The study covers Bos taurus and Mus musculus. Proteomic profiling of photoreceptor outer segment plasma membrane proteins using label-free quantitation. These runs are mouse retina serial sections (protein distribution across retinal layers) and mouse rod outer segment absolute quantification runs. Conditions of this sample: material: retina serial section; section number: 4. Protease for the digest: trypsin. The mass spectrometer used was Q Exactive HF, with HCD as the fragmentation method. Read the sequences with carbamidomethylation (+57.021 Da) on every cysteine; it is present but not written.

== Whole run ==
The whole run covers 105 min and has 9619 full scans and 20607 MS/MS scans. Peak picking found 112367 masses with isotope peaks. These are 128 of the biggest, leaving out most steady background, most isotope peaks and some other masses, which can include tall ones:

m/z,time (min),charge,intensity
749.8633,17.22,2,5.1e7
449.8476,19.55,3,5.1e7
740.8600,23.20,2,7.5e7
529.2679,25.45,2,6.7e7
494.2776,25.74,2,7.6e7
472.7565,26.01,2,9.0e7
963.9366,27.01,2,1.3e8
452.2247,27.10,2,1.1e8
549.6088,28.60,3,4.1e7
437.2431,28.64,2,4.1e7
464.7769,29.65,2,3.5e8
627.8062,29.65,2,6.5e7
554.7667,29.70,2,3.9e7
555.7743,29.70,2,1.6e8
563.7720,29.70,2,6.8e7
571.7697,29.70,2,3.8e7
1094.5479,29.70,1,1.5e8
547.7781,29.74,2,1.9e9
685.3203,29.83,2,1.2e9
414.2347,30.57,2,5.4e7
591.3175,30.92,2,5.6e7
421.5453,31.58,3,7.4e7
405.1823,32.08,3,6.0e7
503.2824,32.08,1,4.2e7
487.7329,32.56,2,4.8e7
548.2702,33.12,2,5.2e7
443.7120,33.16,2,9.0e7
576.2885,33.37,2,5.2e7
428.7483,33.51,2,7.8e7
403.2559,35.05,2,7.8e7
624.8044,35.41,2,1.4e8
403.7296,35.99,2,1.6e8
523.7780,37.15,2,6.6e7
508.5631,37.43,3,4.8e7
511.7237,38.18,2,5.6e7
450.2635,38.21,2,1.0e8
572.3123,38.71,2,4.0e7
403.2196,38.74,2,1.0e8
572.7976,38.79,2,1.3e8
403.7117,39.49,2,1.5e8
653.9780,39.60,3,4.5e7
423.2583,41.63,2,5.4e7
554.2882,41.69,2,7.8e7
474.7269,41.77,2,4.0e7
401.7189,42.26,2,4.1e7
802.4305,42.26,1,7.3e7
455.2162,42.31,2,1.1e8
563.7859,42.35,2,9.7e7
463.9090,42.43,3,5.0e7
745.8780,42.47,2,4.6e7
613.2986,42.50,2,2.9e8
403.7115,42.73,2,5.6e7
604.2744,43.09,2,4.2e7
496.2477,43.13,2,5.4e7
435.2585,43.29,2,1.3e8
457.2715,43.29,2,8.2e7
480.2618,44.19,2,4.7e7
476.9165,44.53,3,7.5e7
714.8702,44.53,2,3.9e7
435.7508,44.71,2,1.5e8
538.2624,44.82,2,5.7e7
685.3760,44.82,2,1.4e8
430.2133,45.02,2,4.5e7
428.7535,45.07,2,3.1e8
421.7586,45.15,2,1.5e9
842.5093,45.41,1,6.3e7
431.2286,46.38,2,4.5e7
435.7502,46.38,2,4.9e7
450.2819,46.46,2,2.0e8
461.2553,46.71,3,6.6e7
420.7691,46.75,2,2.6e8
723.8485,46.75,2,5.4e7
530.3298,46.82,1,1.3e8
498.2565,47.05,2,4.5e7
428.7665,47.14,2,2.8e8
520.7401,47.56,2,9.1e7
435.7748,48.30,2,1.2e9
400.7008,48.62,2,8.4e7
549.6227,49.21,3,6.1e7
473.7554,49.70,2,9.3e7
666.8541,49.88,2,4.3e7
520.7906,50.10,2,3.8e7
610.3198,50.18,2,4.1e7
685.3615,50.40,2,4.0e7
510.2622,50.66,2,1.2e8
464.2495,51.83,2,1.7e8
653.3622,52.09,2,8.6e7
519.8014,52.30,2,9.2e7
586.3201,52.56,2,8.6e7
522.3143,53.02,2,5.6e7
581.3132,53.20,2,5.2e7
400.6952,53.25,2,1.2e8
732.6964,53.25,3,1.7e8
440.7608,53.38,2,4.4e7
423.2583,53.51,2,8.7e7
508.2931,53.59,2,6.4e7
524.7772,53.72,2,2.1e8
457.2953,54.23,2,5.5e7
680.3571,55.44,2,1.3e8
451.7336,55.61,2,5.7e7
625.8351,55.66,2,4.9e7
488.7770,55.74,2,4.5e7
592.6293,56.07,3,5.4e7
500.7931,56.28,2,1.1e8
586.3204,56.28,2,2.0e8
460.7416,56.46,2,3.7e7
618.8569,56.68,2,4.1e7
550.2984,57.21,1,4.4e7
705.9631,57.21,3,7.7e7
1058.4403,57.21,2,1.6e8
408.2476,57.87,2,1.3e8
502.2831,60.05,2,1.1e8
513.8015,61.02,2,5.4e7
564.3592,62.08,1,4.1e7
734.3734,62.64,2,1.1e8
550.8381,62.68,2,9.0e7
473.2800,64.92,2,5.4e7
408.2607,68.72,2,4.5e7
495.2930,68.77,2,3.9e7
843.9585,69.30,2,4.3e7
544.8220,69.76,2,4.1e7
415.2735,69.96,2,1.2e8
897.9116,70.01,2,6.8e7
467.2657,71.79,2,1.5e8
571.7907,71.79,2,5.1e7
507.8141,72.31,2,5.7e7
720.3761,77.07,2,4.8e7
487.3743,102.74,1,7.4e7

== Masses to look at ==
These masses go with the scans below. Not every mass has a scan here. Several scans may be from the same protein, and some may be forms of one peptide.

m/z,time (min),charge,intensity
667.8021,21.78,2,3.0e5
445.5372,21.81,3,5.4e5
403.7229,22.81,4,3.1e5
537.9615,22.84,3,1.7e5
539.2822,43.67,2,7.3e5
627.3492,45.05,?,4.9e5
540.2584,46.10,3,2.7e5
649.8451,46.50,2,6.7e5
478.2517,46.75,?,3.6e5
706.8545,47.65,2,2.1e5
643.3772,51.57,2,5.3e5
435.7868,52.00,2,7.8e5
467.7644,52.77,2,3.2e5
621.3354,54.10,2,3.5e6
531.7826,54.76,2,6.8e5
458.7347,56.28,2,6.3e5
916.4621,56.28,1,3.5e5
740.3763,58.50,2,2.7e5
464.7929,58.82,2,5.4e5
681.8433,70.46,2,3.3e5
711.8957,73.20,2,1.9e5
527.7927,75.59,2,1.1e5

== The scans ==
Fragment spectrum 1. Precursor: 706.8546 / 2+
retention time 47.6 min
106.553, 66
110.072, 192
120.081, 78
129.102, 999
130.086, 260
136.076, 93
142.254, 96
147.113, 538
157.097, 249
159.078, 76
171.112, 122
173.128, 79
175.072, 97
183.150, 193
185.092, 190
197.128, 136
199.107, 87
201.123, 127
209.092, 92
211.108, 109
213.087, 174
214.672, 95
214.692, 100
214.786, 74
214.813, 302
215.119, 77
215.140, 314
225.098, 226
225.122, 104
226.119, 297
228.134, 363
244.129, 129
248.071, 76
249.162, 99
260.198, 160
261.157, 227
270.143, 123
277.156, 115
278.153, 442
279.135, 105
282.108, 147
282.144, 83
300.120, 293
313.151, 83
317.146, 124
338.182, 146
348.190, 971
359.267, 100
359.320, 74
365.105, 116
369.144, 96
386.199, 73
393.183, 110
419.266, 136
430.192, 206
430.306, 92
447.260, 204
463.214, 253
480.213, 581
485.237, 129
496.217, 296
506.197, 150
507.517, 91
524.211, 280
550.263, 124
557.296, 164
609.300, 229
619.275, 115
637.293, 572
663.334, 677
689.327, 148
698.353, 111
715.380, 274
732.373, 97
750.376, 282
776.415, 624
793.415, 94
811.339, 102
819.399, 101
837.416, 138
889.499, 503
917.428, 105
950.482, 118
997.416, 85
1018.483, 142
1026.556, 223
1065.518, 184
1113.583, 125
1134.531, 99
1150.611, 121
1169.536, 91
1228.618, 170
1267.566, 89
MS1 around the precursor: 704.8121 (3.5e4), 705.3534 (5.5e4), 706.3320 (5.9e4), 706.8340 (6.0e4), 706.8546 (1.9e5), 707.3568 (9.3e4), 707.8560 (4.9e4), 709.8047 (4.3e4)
What each peak is: 147.113 y1 | 261.157 y2 | 348.190 y3 | 463.214 y4 | 663.334 y6 | 776.415 y7 | 889.499 y8 | 1026.556 y9 | 1113.583 y10 | 557.296 y10 2+ | 1228.618 y11 | 185.092 b2 | 300.120 b3 | 524.211 b5 | 637.293 b6 | 750.376 b7 | 837.416 b8 | 950.482 b9 | 1065.518 b10 | 129.102 y1-H2O | 130.086 y1-NH3 | 244.129 y2-NH3 | 282.108 b3-H2O | 369.144 b4-H2O | 506.197 b5-H2O | 619.275 b6-H2O | 732.373 b7-H2O | 819.399 b8-H2O | 1134.531 b11-H2O | 157.097 a2 | 496.217 a5 | 609.300 a6 | 698.353 parent-NH3 2+ | 173.128 internal LS-CO | 201.123 internal LS | 213.087 internal PD | 225.098 internal SH | 338.182 internal SHL | 430.192 internal LDSN | 550.263 internal PDSHL | 110.072 Imm-H
Match: SPDSHLLSLDSNK
Est. probability: 99%

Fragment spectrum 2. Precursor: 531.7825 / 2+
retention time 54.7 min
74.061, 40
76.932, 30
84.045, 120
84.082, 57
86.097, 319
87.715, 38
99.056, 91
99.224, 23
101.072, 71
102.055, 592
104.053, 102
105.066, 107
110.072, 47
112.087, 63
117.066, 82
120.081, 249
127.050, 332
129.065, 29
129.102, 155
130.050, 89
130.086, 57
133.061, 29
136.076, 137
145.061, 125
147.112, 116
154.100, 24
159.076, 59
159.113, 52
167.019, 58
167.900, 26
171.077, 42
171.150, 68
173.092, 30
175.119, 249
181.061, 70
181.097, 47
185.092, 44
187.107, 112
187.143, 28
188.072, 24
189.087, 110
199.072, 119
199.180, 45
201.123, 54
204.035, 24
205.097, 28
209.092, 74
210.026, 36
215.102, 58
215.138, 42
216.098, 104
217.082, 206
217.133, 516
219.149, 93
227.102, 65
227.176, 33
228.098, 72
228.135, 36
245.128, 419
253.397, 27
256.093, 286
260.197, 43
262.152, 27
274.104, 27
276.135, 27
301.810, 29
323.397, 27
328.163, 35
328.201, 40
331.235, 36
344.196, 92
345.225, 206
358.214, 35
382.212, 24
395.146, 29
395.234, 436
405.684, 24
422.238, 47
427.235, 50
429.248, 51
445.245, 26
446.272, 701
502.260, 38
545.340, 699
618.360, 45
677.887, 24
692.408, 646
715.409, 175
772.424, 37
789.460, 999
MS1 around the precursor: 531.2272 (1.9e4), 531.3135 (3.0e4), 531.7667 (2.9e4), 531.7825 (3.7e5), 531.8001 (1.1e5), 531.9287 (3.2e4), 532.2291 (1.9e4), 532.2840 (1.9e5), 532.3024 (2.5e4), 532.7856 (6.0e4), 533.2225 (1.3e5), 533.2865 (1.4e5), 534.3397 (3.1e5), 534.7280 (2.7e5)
What each peak is: 175.119 y1 | 345.225 y3 | 446.272 y4 | 545.340 y5 | 692.408 y6 | 789.460 y7 | 395.234 y7 2+ | 145.061 b2 | 274.104 b3 | 328.201 y3-NH3 | 429.248 y4-NH3 | 127.050 b2-H2O | 256.093 b3-H2O | 117.066 a2 | 159.076 internal TG | 189.087 internal SE-CO | 199.072 internal SE-H2O | 201.123 internal VT | 209.092 internal EP-H2O | 217.082 internal SE | 217.133 internal PF-CO | 227.102 internal EP | 245.128 internal PF | 344.196 internal PFV | 445.245 internal PFVT | 74.061 Imm-T | 84.045 Imm-E-H2O | 86.097 Imm-L/I | 102.055 Imm-E | 112.087 Imm-R-NH3 | 120.081 Imm-F
Match: GSEPFVTGIR
Est. probability: 99%

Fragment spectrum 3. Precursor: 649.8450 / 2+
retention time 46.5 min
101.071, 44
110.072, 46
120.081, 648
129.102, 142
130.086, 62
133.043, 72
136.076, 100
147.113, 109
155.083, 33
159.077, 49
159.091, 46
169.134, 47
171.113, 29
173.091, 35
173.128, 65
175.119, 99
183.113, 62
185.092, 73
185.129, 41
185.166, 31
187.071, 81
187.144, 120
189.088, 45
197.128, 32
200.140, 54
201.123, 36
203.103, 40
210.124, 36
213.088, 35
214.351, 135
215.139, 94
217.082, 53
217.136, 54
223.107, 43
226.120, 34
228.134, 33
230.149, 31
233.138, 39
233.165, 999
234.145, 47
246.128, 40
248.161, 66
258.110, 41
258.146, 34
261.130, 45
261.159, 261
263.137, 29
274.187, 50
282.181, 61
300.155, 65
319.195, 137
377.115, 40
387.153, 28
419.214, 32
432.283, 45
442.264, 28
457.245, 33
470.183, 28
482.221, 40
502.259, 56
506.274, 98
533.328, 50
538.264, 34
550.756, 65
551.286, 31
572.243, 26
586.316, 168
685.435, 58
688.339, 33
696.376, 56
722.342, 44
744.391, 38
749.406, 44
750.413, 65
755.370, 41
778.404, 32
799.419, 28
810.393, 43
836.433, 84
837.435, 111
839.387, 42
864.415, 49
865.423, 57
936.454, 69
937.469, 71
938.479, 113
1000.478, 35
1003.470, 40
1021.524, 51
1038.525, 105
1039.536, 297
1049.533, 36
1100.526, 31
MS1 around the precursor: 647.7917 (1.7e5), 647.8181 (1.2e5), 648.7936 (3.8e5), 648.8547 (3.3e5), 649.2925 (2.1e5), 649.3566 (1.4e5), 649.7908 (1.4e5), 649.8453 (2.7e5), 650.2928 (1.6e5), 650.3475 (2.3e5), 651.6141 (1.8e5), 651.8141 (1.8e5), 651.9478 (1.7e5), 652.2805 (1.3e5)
What each peak is: 147.113 y1 | 248.161 y2 | 319.195 y3 | 432.283 y4 | 533.328 y5 | 749.406 y7 | 836.433 y8 | 937.469 y9 | 1038.525 y10 | 261.159 b2 | 129.102 y1-H2O | 130.086 y1-NH3 | 230.149 y2-H2O | 1021.524 y10-NH3 | 233.165 a2 | 120.081 Imm-F
Match: FITTSSETIATK
Est. probability: 99%

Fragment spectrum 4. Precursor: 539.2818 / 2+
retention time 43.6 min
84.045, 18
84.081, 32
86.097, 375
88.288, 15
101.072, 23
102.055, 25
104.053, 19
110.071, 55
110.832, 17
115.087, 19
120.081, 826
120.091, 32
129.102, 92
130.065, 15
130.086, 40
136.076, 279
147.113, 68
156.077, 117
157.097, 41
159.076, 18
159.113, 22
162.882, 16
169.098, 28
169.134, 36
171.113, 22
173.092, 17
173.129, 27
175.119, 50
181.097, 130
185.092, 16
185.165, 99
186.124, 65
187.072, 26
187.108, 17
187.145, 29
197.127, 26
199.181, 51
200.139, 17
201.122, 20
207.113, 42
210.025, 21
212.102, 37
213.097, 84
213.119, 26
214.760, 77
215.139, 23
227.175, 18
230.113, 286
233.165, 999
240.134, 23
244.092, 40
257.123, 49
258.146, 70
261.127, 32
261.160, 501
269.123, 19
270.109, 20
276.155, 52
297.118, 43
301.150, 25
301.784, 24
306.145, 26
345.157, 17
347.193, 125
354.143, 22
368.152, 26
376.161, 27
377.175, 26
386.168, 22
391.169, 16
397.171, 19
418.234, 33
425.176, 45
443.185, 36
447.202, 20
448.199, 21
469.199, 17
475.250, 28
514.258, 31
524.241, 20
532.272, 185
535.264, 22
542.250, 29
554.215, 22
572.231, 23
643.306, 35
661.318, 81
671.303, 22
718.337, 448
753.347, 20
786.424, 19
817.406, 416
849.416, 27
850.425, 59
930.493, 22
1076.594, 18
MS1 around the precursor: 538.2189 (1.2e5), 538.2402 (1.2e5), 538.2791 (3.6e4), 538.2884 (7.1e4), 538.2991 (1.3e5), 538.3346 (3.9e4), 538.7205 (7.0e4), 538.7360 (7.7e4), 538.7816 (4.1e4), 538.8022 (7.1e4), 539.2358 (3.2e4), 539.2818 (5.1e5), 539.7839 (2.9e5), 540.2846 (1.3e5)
What each peak is: 147.113 y1 | 276.155 y2 | 347.193 y3 | 418.234 y4 | 475.250 y5 | 532.272 y6 | 661.318 y7 | 718.337 y8 | 817.406 y9 | 930.493 y10 | 261.160 b2 | 129.102 y1-H2O | 130.086 y1-NH3 | 258.146 y2-H2O | 514.258 y6-H2O | 643.306 y7-H2O | 233.165 a2 | 157.097 internal VG | 159.076 internal GE-CO | 187.072 internal GE | 244.092 internal GEG | 257.123 internal GGAA | 84.045 Imm-E-H2O | 84.081 Imm-K-NH3 | 86.097 Imm-L/I | 102.055 Imm-E | 120.081 Imm-F
Match: FLVGEGGAAEK
Est. probability: 99%

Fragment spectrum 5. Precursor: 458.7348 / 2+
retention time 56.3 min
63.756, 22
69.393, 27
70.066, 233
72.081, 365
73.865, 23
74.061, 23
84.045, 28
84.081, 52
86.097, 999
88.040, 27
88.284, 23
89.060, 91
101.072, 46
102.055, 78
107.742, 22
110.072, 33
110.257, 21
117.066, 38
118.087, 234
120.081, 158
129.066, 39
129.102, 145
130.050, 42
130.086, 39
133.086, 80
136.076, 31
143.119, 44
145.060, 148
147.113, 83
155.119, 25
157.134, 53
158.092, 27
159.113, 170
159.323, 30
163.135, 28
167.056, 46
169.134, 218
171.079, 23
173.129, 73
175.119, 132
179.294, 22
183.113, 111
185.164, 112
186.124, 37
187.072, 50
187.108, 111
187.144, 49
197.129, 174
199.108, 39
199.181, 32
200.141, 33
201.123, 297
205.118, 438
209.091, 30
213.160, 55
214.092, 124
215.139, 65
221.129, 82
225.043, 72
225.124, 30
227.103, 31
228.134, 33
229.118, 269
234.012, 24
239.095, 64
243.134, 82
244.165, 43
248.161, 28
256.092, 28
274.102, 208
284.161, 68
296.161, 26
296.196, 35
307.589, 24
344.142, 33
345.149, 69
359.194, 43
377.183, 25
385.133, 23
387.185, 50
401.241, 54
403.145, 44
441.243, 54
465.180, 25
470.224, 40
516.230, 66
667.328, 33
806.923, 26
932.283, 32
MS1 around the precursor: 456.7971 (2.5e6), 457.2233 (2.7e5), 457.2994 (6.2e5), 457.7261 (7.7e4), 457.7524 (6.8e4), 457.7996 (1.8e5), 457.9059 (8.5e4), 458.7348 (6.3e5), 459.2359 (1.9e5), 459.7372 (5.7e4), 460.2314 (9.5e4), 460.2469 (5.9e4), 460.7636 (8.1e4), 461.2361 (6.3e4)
What each peak is: 118.087 y1 | 205.118 y2 | 401.241 y4 | 145.060 b2 | 274.102 b3 | 387.185 b4 | 516.230 b5 | 187.108 y2-H2O | 256.092 b3-H2O | 117.066 a2 | 359.194 a4 | 284.161 internal PVS | 70.066 Imm-P | 72.081 Imm-V | 84.045 Imm-E-H2O | 86.097 Imm-L/I | 102.055 Imm-E
Match: SGEIEPVSV
Est. probability: 99%

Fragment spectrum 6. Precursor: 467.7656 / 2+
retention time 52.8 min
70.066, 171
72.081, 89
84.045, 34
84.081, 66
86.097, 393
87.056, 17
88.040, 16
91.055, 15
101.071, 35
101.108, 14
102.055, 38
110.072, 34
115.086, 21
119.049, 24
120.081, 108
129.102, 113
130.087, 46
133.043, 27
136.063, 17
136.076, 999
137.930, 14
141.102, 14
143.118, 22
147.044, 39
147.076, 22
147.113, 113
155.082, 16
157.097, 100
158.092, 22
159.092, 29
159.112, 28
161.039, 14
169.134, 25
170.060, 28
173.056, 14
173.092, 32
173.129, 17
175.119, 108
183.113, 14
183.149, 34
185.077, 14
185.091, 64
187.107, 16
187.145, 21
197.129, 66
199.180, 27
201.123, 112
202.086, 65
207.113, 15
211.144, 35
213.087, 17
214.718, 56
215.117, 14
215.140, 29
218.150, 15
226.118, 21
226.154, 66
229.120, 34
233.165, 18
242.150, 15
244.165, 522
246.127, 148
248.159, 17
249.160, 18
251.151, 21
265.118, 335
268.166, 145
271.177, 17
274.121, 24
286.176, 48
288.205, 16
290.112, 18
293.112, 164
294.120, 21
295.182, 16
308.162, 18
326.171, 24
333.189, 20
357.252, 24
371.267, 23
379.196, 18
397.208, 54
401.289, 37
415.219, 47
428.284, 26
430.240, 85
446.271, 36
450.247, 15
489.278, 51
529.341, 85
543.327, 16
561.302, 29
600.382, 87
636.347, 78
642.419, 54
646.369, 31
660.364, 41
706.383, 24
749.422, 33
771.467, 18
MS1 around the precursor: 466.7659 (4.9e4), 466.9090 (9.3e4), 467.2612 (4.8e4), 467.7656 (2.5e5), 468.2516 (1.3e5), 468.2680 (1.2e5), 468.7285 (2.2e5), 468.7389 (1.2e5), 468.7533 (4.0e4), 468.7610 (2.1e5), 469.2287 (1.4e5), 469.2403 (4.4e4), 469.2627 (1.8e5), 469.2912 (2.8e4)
What each peak is: 147.113 y1 | 244.165 y2 | 357.252 y3 | 428.284 y4 | 529.341 y5 | 642.419 y6 | 771.467 y7 | 293.112 b2 | 129.102 y1-H2O | 130.087 y1-NH3 | 226.154 y2-H2O | 265.118 a2 | 155.082 internal TA-H2O | 173.092 internal TA | 183.149 internal IP-CO | 187.145 internal IT-CO | 197.129 internal IT-H2O | 211.144 internal IP | 215.140 internal IT | 268.166 internal ITA-H2O | 286.176 internal ITA | 415.219 internal EITA | 70.066 Imm-P | 84.045 Imm-E-H2O | 84.081 Imm-K-NH3 | 86.097 Imm-L/I | 101.108 Imm-K | 102.055 Imm-E | 136.076 Imm-Y
Match: YEITAIPK
Est. probability: 99%
Probable co-eluting peptide: DLYLPASR, charge 2, m/z 467.75; its peaks: 175.119 y1 | 229.120 b2 | 333.189 y3 | 430.240 y4 | 543.327 y5 | 706.383 y6

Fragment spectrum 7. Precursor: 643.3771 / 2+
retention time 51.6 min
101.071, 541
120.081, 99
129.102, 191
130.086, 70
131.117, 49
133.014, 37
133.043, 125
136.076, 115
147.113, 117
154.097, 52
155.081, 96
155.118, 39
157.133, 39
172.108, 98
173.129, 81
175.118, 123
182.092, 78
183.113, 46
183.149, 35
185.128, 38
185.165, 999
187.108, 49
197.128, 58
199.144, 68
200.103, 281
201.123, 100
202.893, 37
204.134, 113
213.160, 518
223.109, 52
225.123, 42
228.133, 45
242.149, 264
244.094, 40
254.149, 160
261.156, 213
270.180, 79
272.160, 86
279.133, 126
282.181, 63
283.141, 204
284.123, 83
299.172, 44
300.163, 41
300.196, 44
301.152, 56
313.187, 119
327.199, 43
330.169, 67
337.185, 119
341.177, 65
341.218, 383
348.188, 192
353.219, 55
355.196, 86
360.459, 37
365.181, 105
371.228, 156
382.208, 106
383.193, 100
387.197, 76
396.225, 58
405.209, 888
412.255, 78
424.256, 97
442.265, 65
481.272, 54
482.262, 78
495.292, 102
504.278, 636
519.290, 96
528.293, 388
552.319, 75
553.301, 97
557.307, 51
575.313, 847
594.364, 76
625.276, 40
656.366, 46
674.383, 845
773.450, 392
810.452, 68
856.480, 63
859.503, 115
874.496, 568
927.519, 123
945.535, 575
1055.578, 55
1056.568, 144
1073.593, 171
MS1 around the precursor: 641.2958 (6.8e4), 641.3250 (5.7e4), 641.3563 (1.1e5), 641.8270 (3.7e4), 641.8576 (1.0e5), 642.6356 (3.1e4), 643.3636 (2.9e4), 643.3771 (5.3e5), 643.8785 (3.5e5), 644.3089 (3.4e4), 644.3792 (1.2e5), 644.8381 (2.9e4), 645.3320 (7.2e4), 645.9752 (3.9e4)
What each peak is: 147.113 y1 | 204.134 y2 | 261.156 y3 | 348.188 y4 | 405.209 y5 | 504.278 y6 | 575.313 y7 | 674.383 y8 | 773.450 y9 | 874.496 y10 | 945.535 y11 | 1073.593 y12 | 213.160 b2 | 341.218 b3 | 412.255 b4 | 129.102 y1-H2O | 130.086 y1-NH3 | 187.108 y2-NH3 | 387.197 y5-H2O | 557.307 y7-H2O | 656.366 y8-H2O | 856.480 y10-H2O | 927.519 y11-H2O | 1055.578 y12-H2O | 1056.568 y12-NH3 | 528.293 y12-H2O 2+ | 495.292 b5-H2O | 594.364 b6-H2O | 185.165 a2 | 172.108 internal QA-CO | 173.129 internal TV-CO | 183.113 internal TV-H2O | 199.144 internal VV | 200.103 internal QA | 201.123 internal TV | 228.133 internal AVG | 242.149 internal LQ | 254.149 internal ATV-H2O | 270.180 internal VVA | 272.160 internal ATV | 283.141 internal QAT-H2O | 301.152 internal QAT | 313.187 internal LQA | 371.228 internal ATVV | 101.071 Imm-Q
Match: VLQATVVAVGSGGK
Est. probability: 99%

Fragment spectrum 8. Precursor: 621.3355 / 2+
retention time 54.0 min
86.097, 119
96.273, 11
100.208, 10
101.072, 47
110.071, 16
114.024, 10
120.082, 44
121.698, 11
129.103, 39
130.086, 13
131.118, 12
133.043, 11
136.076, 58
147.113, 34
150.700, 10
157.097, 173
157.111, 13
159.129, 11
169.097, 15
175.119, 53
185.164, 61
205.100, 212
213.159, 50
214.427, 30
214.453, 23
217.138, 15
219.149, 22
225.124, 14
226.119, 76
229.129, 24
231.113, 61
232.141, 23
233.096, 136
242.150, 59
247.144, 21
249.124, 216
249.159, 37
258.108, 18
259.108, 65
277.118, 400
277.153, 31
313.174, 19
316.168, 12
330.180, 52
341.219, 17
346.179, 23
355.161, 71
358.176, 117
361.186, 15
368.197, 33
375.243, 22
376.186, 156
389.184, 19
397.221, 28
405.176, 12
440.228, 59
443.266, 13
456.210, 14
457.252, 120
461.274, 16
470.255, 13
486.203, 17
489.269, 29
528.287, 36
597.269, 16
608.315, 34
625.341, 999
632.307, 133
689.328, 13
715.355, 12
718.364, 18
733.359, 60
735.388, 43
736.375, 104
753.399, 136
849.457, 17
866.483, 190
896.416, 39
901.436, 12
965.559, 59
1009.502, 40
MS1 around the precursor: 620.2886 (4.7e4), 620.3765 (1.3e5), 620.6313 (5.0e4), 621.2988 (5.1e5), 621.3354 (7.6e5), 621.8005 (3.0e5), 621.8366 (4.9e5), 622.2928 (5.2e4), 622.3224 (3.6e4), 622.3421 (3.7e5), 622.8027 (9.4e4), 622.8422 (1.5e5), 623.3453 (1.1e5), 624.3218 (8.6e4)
What each peak is: 175.119 y1 | 232.141 y2 | 457.252 y4 | 528.287 y5 | 625.341 y6 | 313.174 y6 2+ | 753.399 y7 | 866.483 y8 | 965.559 y9 | 277.118 b2 | 376.186 b3 | 489.269 b4 | 440.228 y4-NH3 | 608.315 y6-NH3 | 736.375 y7-NH3 | 849.457 y8-NH3 | 259.108 b2-H2O | 358.176 b3-H2O | 249.124 a2 | 461.274 a4 | 169.097 internal PA | 185.164 internal VL-CO | 213.159 internal VL | 219.149 internal FV-CO | 226.119 internal QP | 242.150 internal LQ | 247.144 internal FV | 341.219 internal VLQ | 86.097 Imm-L/I | 101.072 Imm-Q | 120.082 Imm-F
Match: EFVLQPAPQGR
Est. probability: 99%
Probable co-eluting peptide: TMLYTPQEMK, charge 2, m/z 621.30; its peaks: 147.113 y1 | 233.096 b2 | 346.179 b3 | 632.307 y5 | 733.359 y6 | 896.416 y7 | 1009.502 y8

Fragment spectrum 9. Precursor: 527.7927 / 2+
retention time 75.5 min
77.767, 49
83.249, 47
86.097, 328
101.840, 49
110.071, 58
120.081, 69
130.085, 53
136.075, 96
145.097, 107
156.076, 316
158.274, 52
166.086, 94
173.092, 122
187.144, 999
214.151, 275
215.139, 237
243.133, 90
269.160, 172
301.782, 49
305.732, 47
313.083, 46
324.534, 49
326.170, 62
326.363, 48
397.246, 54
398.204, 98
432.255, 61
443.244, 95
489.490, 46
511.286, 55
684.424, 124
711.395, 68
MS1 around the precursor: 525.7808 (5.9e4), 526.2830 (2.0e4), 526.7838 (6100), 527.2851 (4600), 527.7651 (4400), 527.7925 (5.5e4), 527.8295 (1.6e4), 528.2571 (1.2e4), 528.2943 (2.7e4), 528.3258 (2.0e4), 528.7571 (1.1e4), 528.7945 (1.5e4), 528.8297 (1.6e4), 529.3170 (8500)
What each peak is: 156.076 y1 | 269.160 y2 | 398.204 y3 | 511.286 y4 | 711.395 y6 | 215.139 b2 | 326.170 b3-H2O | 187.144 a2 | 243.133 internal LE | 86.097 Imm-L/I | 110.071 Imm-H
Match: TLESLIELH
Est. probability: 99%

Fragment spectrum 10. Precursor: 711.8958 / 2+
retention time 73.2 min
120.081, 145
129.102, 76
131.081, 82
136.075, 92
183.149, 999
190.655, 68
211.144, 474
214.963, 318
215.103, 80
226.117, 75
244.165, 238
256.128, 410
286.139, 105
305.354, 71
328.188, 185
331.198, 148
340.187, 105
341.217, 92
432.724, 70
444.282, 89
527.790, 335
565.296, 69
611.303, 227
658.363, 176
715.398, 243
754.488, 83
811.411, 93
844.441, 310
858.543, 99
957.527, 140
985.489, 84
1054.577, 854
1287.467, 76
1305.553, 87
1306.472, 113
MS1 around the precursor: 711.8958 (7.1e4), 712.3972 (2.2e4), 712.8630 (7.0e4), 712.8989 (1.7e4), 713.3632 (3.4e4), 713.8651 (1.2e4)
What each peak is: 244.165 y2 | 331.198 y3 | 444.282 y4 | 715.398 y7 | 844.441 y8 | 957.527 y9 | 1054.577 y10 | 527.790 y10 2+ | 256.128 b3 | 129.102 y1-H2O | 131.081 a2 | 183.149 internal PL-CO | 211.144 internal PL | 215.103 internal VD | 286.139 internal EGV | 328.188 internal VDI | 340.187 internal PLE | 611.303 internal PLEGVD
Match: SAPLPLEGVDISPK
Est. probability: 99%

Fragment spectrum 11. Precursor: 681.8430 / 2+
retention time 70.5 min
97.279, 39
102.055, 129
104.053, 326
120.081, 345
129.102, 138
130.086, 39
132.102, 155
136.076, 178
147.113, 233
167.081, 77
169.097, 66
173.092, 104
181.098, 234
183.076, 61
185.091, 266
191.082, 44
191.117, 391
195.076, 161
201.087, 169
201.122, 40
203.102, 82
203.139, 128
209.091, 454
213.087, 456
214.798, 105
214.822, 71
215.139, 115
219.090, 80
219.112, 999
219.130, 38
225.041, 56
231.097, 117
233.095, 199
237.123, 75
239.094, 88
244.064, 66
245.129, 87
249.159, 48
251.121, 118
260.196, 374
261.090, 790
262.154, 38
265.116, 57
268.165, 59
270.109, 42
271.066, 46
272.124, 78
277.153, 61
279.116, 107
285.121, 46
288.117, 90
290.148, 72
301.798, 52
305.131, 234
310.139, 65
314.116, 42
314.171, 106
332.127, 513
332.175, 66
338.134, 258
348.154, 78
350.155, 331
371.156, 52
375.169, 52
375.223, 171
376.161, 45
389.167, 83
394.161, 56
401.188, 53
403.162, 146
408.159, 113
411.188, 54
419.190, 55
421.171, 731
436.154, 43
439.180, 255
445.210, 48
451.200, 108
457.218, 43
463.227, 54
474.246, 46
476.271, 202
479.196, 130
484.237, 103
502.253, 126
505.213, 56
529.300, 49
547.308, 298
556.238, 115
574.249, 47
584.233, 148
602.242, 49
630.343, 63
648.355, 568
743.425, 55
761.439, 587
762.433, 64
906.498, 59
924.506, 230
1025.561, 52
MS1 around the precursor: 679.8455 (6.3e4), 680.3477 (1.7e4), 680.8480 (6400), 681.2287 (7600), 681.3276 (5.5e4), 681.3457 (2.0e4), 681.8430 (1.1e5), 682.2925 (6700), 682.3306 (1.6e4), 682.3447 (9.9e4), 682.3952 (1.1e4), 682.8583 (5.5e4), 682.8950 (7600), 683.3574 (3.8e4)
What each peak is: 147.113 y1 | 260.196 y2 | 375.223 y3 | 476.271 y4 | 547.308 y5 | 648.355 y6 | 761.439 y7 | 924.506 y8 | 209.091 b2 | 338.134 b3 | 439.180 b4 | 602.242 b5 | 129.102 y1-H2O | 130.086 y1-NH3 | 529.300 y5-H2O | 630.343 y6-H2O | 743.425 y7-H2O | 906.498 y8-H2O | 191.082 b2-H2O | 421.171 b4-H2O | 584.233 b5-H2O | 181.098 a2 | 310.139 a3 | 411.188 a4 | 574.249 a5 | 270.109 internal ATD-H2O | 288.117 internal ATD | 389.167 internal TATD | 394.161 internal ETY | 102.055 Imm-E | 136.076 Imm-Y
Match: (-17.03)-QPETYLTATDLK
Est. probability: 99%

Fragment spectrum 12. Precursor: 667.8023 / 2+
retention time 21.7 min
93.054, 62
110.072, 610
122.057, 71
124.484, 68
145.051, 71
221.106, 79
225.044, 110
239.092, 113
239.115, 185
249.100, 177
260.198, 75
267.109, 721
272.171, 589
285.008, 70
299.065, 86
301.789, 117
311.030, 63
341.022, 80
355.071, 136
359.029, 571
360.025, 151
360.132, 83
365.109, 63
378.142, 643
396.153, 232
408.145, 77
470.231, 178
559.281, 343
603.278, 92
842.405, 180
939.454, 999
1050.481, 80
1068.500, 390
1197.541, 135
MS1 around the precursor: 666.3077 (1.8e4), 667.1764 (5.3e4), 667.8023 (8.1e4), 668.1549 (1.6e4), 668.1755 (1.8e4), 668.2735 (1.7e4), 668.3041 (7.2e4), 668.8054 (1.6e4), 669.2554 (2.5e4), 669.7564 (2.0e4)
What each peak is: 272.171 y2 | 559.281 y5 | 842.405 y8 | 939.454 y9 | 470.231 y9 2+ | 1068.500 y10 | 1197.541 y11 | 267.109 b2 | 396.153 b3 | 1050.481 y10-H2O | 249.100 b2-H2O | 378.142 b3-H2O | 239.115 a2 | 110.072 Imm-H
Match: HEEPPADSAEPR
Est. probability: 99%

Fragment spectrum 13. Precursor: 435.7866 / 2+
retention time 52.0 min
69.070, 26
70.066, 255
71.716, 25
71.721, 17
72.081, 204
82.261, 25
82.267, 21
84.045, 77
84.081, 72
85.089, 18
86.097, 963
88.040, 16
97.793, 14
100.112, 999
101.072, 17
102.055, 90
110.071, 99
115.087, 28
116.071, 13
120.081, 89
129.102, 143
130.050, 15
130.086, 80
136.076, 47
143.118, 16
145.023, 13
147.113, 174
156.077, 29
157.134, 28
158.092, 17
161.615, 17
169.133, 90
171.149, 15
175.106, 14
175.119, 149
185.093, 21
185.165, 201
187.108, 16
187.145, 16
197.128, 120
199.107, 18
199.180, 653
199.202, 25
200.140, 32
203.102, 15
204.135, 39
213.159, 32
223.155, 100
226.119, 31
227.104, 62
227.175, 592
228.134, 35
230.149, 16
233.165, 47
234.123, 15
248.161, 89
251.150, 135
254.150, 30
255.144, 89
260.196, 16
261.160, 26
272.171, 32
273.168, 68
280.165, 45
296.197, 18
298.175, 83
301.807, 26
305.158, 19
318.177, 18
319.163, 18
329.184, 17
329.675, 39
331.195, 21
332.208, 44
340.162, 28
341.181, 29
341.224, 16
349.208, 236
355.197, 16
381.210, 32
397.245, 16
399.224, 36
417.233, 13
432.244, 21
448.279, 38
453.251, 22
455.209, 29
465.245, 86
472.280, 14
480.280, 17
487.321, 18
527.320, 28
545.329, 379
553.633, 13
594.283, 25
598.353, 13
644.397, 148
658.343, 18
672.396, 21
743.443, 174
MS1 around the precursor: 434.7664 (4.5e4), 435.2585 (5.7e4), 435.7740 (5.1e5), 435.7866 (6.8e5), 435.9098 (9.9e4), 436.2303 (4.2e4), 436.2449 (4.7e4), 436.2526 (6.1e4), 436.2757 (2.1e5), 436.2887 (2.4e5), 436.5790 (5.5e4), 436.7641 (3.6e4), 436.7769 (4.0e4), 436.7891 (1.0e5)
What each peak is: 147.113 y1 | 248.161 y2 | 349.208 y3 | 448.279 y4 | 545.329 y5 | 273.168 y5 2+ | 644.397 y6 | 227.175 b2 | 129.102 y1-H2O | 130.086 y1-NH3 | 230.149 y2-H2O | 331.195 y3-H2O | 527.320 y5-H2O | 199.180 a2 | 169.133 internal VP-CO | 175.106 internal TT-CO | 185.093 internal TT-H2O | 185.165 internal LV-CO | 197.128 internal VP | 203.102 internal TT | 213.159 internal LV | 280.165 internal PVT-H2O | 296.197 internal VPV | 298.175 internal PVT | 397.245 internal VPVT | 399.224 internal PVTT | 70.066 Imm-P | 72.081 Imm-V | 84.081 Imm-K-NH3 | 86.097 Imm-L/I
Match: ILVPVTTK
Est. probability: 99%

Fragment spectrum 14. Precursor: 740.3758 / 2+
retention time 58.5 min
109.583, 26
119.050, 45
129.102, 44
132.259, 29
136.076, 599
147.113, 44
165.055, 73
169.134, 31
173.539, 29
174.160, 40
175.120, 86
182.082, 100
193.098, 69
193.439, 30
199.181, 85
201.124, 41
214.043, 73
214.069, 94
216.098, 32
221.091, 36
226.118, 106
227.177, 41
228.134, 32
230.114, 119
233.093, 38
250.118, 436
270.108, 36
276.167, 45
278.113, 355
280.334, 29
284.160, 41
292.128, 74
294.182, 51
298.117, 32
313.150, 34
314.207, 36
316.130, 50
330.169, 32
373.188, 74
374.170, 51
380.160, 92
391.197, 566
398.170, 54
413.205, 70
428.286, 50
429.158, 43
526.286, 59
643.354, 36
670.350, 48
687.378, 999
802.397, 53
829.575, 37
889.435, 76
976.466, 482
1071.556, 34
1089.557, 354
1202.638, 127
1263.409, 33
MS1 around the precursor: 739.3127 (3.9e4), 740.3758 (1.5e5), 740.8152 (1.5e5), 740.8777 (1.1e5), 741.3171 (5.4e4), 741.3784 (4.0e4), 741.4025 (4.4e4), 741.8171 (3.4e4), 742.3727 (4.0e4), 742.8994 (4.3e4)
What each peak is: 175.120 y1 | 687.378 y6 | 802.397 y7 | 889.435 y8 | 976.466 y9 | 1089.557 y10 | 1202.638 y11 | 278.113 b2 | 391.197 b3 | 670.350 y6-NH3 | 373.188 b3-H2O | 374.170 b3-NH3 | 250.118 a2 | 199.181 internal LI-CO | 201.124 internal IS | 216.098 internal TN | 227.177 internal LI | 228.134 internal NL | 313.150 internal PTN | 314.207 internal LIS | 136.076 Imm-Y
Match: NYLISSDPTNLSR
Est. probability: 99%

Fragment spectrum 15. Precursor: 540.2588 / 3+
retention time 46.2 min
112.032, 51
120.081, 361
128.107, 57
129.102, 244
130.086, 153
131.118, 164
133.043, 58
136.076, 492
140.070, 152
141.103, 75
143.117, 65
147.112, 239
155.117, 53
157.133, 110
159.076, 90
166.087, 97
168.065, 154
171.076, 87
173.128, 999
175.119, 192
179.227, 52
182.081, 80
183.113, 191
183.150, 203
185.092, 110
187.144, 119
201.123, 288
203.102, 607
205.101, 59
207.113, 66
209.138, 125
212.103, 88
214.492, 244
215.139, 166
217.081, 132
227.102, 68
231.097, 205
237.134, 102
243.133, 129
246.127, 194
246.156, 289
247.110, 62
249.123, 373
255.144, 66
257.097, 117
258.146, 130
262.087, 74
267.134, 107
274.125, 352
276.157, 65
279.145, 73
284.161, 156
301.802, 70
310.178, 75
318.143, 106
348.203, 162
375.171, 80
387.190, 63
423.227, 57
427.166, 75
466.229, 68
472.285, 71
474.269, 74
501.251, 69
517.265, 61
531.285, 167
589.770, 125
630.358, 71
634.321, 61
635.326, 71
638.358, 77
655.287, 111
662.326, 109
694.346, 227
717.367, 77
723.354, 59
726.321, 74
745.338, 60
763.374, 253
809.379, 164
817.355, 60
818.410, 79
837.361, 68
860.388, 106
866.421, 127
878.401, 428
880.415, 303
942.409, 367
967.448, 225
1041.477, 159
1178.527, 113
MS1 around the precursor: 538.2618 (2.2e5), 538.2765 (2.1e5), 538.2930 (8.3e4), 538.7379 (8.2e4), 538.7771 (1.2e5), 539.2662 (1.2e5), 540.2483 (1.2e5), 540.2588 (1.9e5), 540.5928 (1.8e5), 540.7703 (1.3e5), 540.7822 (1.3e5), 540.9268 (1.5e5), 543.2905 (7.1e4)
What each peak is: 147.112 y1 | 276.157 y2 | 203.102 y3 2+ | 726.321 y6 | 942.409 y8 | 1041.477 y9 | 1178.527 y10 | 589.770 y10 2+ | 231.097 b2 | 129.102 y1-H2O | 130.086 y1-NH3 | 258.146 y2-H2O | 387.190 y3-H2O | 837.361 y7-H2O | 423.227 b4-H2O | 348.203 internal PIH | 120.081 Imm-F
Match: TEPIHVSEFSSEEK
Est. probability: 99%

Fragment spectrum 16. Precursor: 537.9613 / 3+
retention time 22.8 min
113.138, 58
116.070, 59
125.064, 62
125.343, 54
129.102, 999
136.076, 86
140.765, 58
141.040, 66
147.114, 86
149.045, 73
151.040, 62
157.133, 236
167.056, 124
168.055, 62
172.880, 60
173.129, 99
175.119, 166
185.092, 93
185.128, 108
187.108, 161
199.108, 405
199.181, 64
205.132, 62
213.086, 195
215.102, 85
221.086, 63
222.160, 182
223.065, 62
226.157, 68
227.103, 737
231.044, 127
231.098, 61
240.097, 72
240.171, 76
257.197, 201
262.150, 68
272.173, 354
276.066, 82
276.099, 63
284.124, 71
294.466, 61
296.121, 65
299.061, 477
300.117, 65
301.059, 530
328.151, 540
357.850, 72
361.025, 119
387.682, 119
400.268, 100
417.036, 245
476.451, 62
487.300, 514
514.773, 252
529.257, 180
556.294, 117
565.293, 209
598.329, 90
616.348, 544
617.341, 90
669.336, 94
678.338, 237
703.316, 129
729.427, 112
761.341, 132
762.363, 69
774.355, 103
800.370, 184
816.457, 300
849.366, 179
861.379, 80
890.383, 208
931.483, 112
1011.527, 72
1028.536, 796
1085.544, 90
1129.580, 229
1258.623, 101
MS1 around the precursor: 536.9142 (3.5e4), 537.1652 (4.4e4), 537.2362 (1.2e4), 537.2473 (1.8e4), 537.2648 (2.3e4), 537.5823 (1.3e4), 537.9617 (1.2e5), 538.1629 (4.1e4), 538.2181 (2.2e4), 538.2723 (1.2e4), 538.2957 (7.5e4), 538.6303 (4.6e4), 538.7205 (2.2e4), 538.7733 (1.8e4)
What each peak is: 175.119 y1 | 272.173 y2 | 400.268 y3 | 487.300 y4 | 616.348 y5 | 729.427 y6 | 816.457 y7 | 931.483 y8 | 1028.536 y9 | 514.773 y9 2+ | 1129.580 y10 | 565.293 y10 2+ | 1258.623 y11 | 678.338 y12 2+ | 257.197 b2 | 129.102 b2 2+ | 598.329 y5-H2O | 556.294 y10-H2O 2+ | 669.336 y12-H2O 2+ | 240.171 b2-NH3 | 185.092 internal PD-CO | 199.108 internal TP | 213.086 internal PD | 226.157 internal KP | 227.103 internal PE | 231.098 internal ET | 300.117 internal PDS | 328.151 internal PET
Match: KKPETPDSLESKPR
Est. probability: 99%

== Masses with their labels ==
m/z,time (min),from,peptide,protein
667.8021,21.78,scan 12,HEEPPADSAEPR,Tulp1
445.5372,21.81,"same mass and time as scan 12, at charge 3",HEEPPADSAEPR,Tulp1
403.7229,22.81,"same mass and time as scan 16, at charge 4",KKPETPDSLESKPR,Tulp1
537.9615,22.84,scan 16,KKPETPDSLESKPR,Tulp1
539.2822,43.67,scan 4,FLVGEGGAAEK,Tulp1
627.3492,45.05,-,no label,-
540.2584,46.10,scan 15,TEPIHVSEFSSEEK,Impg1
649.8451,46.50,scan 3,FITTSSETIATK,Impg1
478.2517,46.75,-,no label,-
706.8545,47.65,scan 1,SPDSHLLSLDSNK,Impg1
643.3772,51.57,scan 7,VLQATVVAVGSGGK,Hspe1
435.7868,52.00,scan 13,ILVPVTTK,Ric8b
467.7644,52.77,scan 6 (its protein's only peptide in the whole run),YEITAIPK,Nxnl2 (rests on one peptide)
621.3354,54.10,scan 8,EFVLQPAPQGR,Tulp1
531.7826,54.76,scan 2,GSEPFVTGIR,Sec24c
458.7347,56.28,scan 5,SGEIEPVSV,Hspe1
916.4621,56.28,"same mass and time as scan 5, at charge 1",SGEIEPVSV,Hspe1
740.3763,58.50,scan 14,NYLISSDPTNLSR,Tulp1
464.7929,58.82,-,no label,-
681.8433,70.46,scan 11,(-17.03)-QPETYLTATDLK,Impg1
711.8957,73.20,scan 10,SAPLPLEGVDISPK,Fkbp4
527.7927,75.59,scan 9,TLESLIELH,Tulp1

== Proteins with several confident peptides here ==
- Scans 1, 3, 11 and 15: 4 peptides of Interphotoreceptor matrix proteoglycan 1 (Impg1, Q8R1W8). These scans cover residues 225-238, 320-332, 347-358 and 562-573 of its 798 residues.
- Scans 4, 8, 9, 12, 14 and 16: 6 peptides of Tubby-related protein 1 (Tulp1, Q9Z273). These scans cover residues 44-57, 66-77, 219-229, 294-304, 350-362 and 455-463 of its 543 residues.
- Scans 5 and 7: 2 peptides of 10 kDa heat shock protein, mitochondrial (Hspe1, Q64433). These scans cover residues 41-54 and 57-65 of its 102 residues.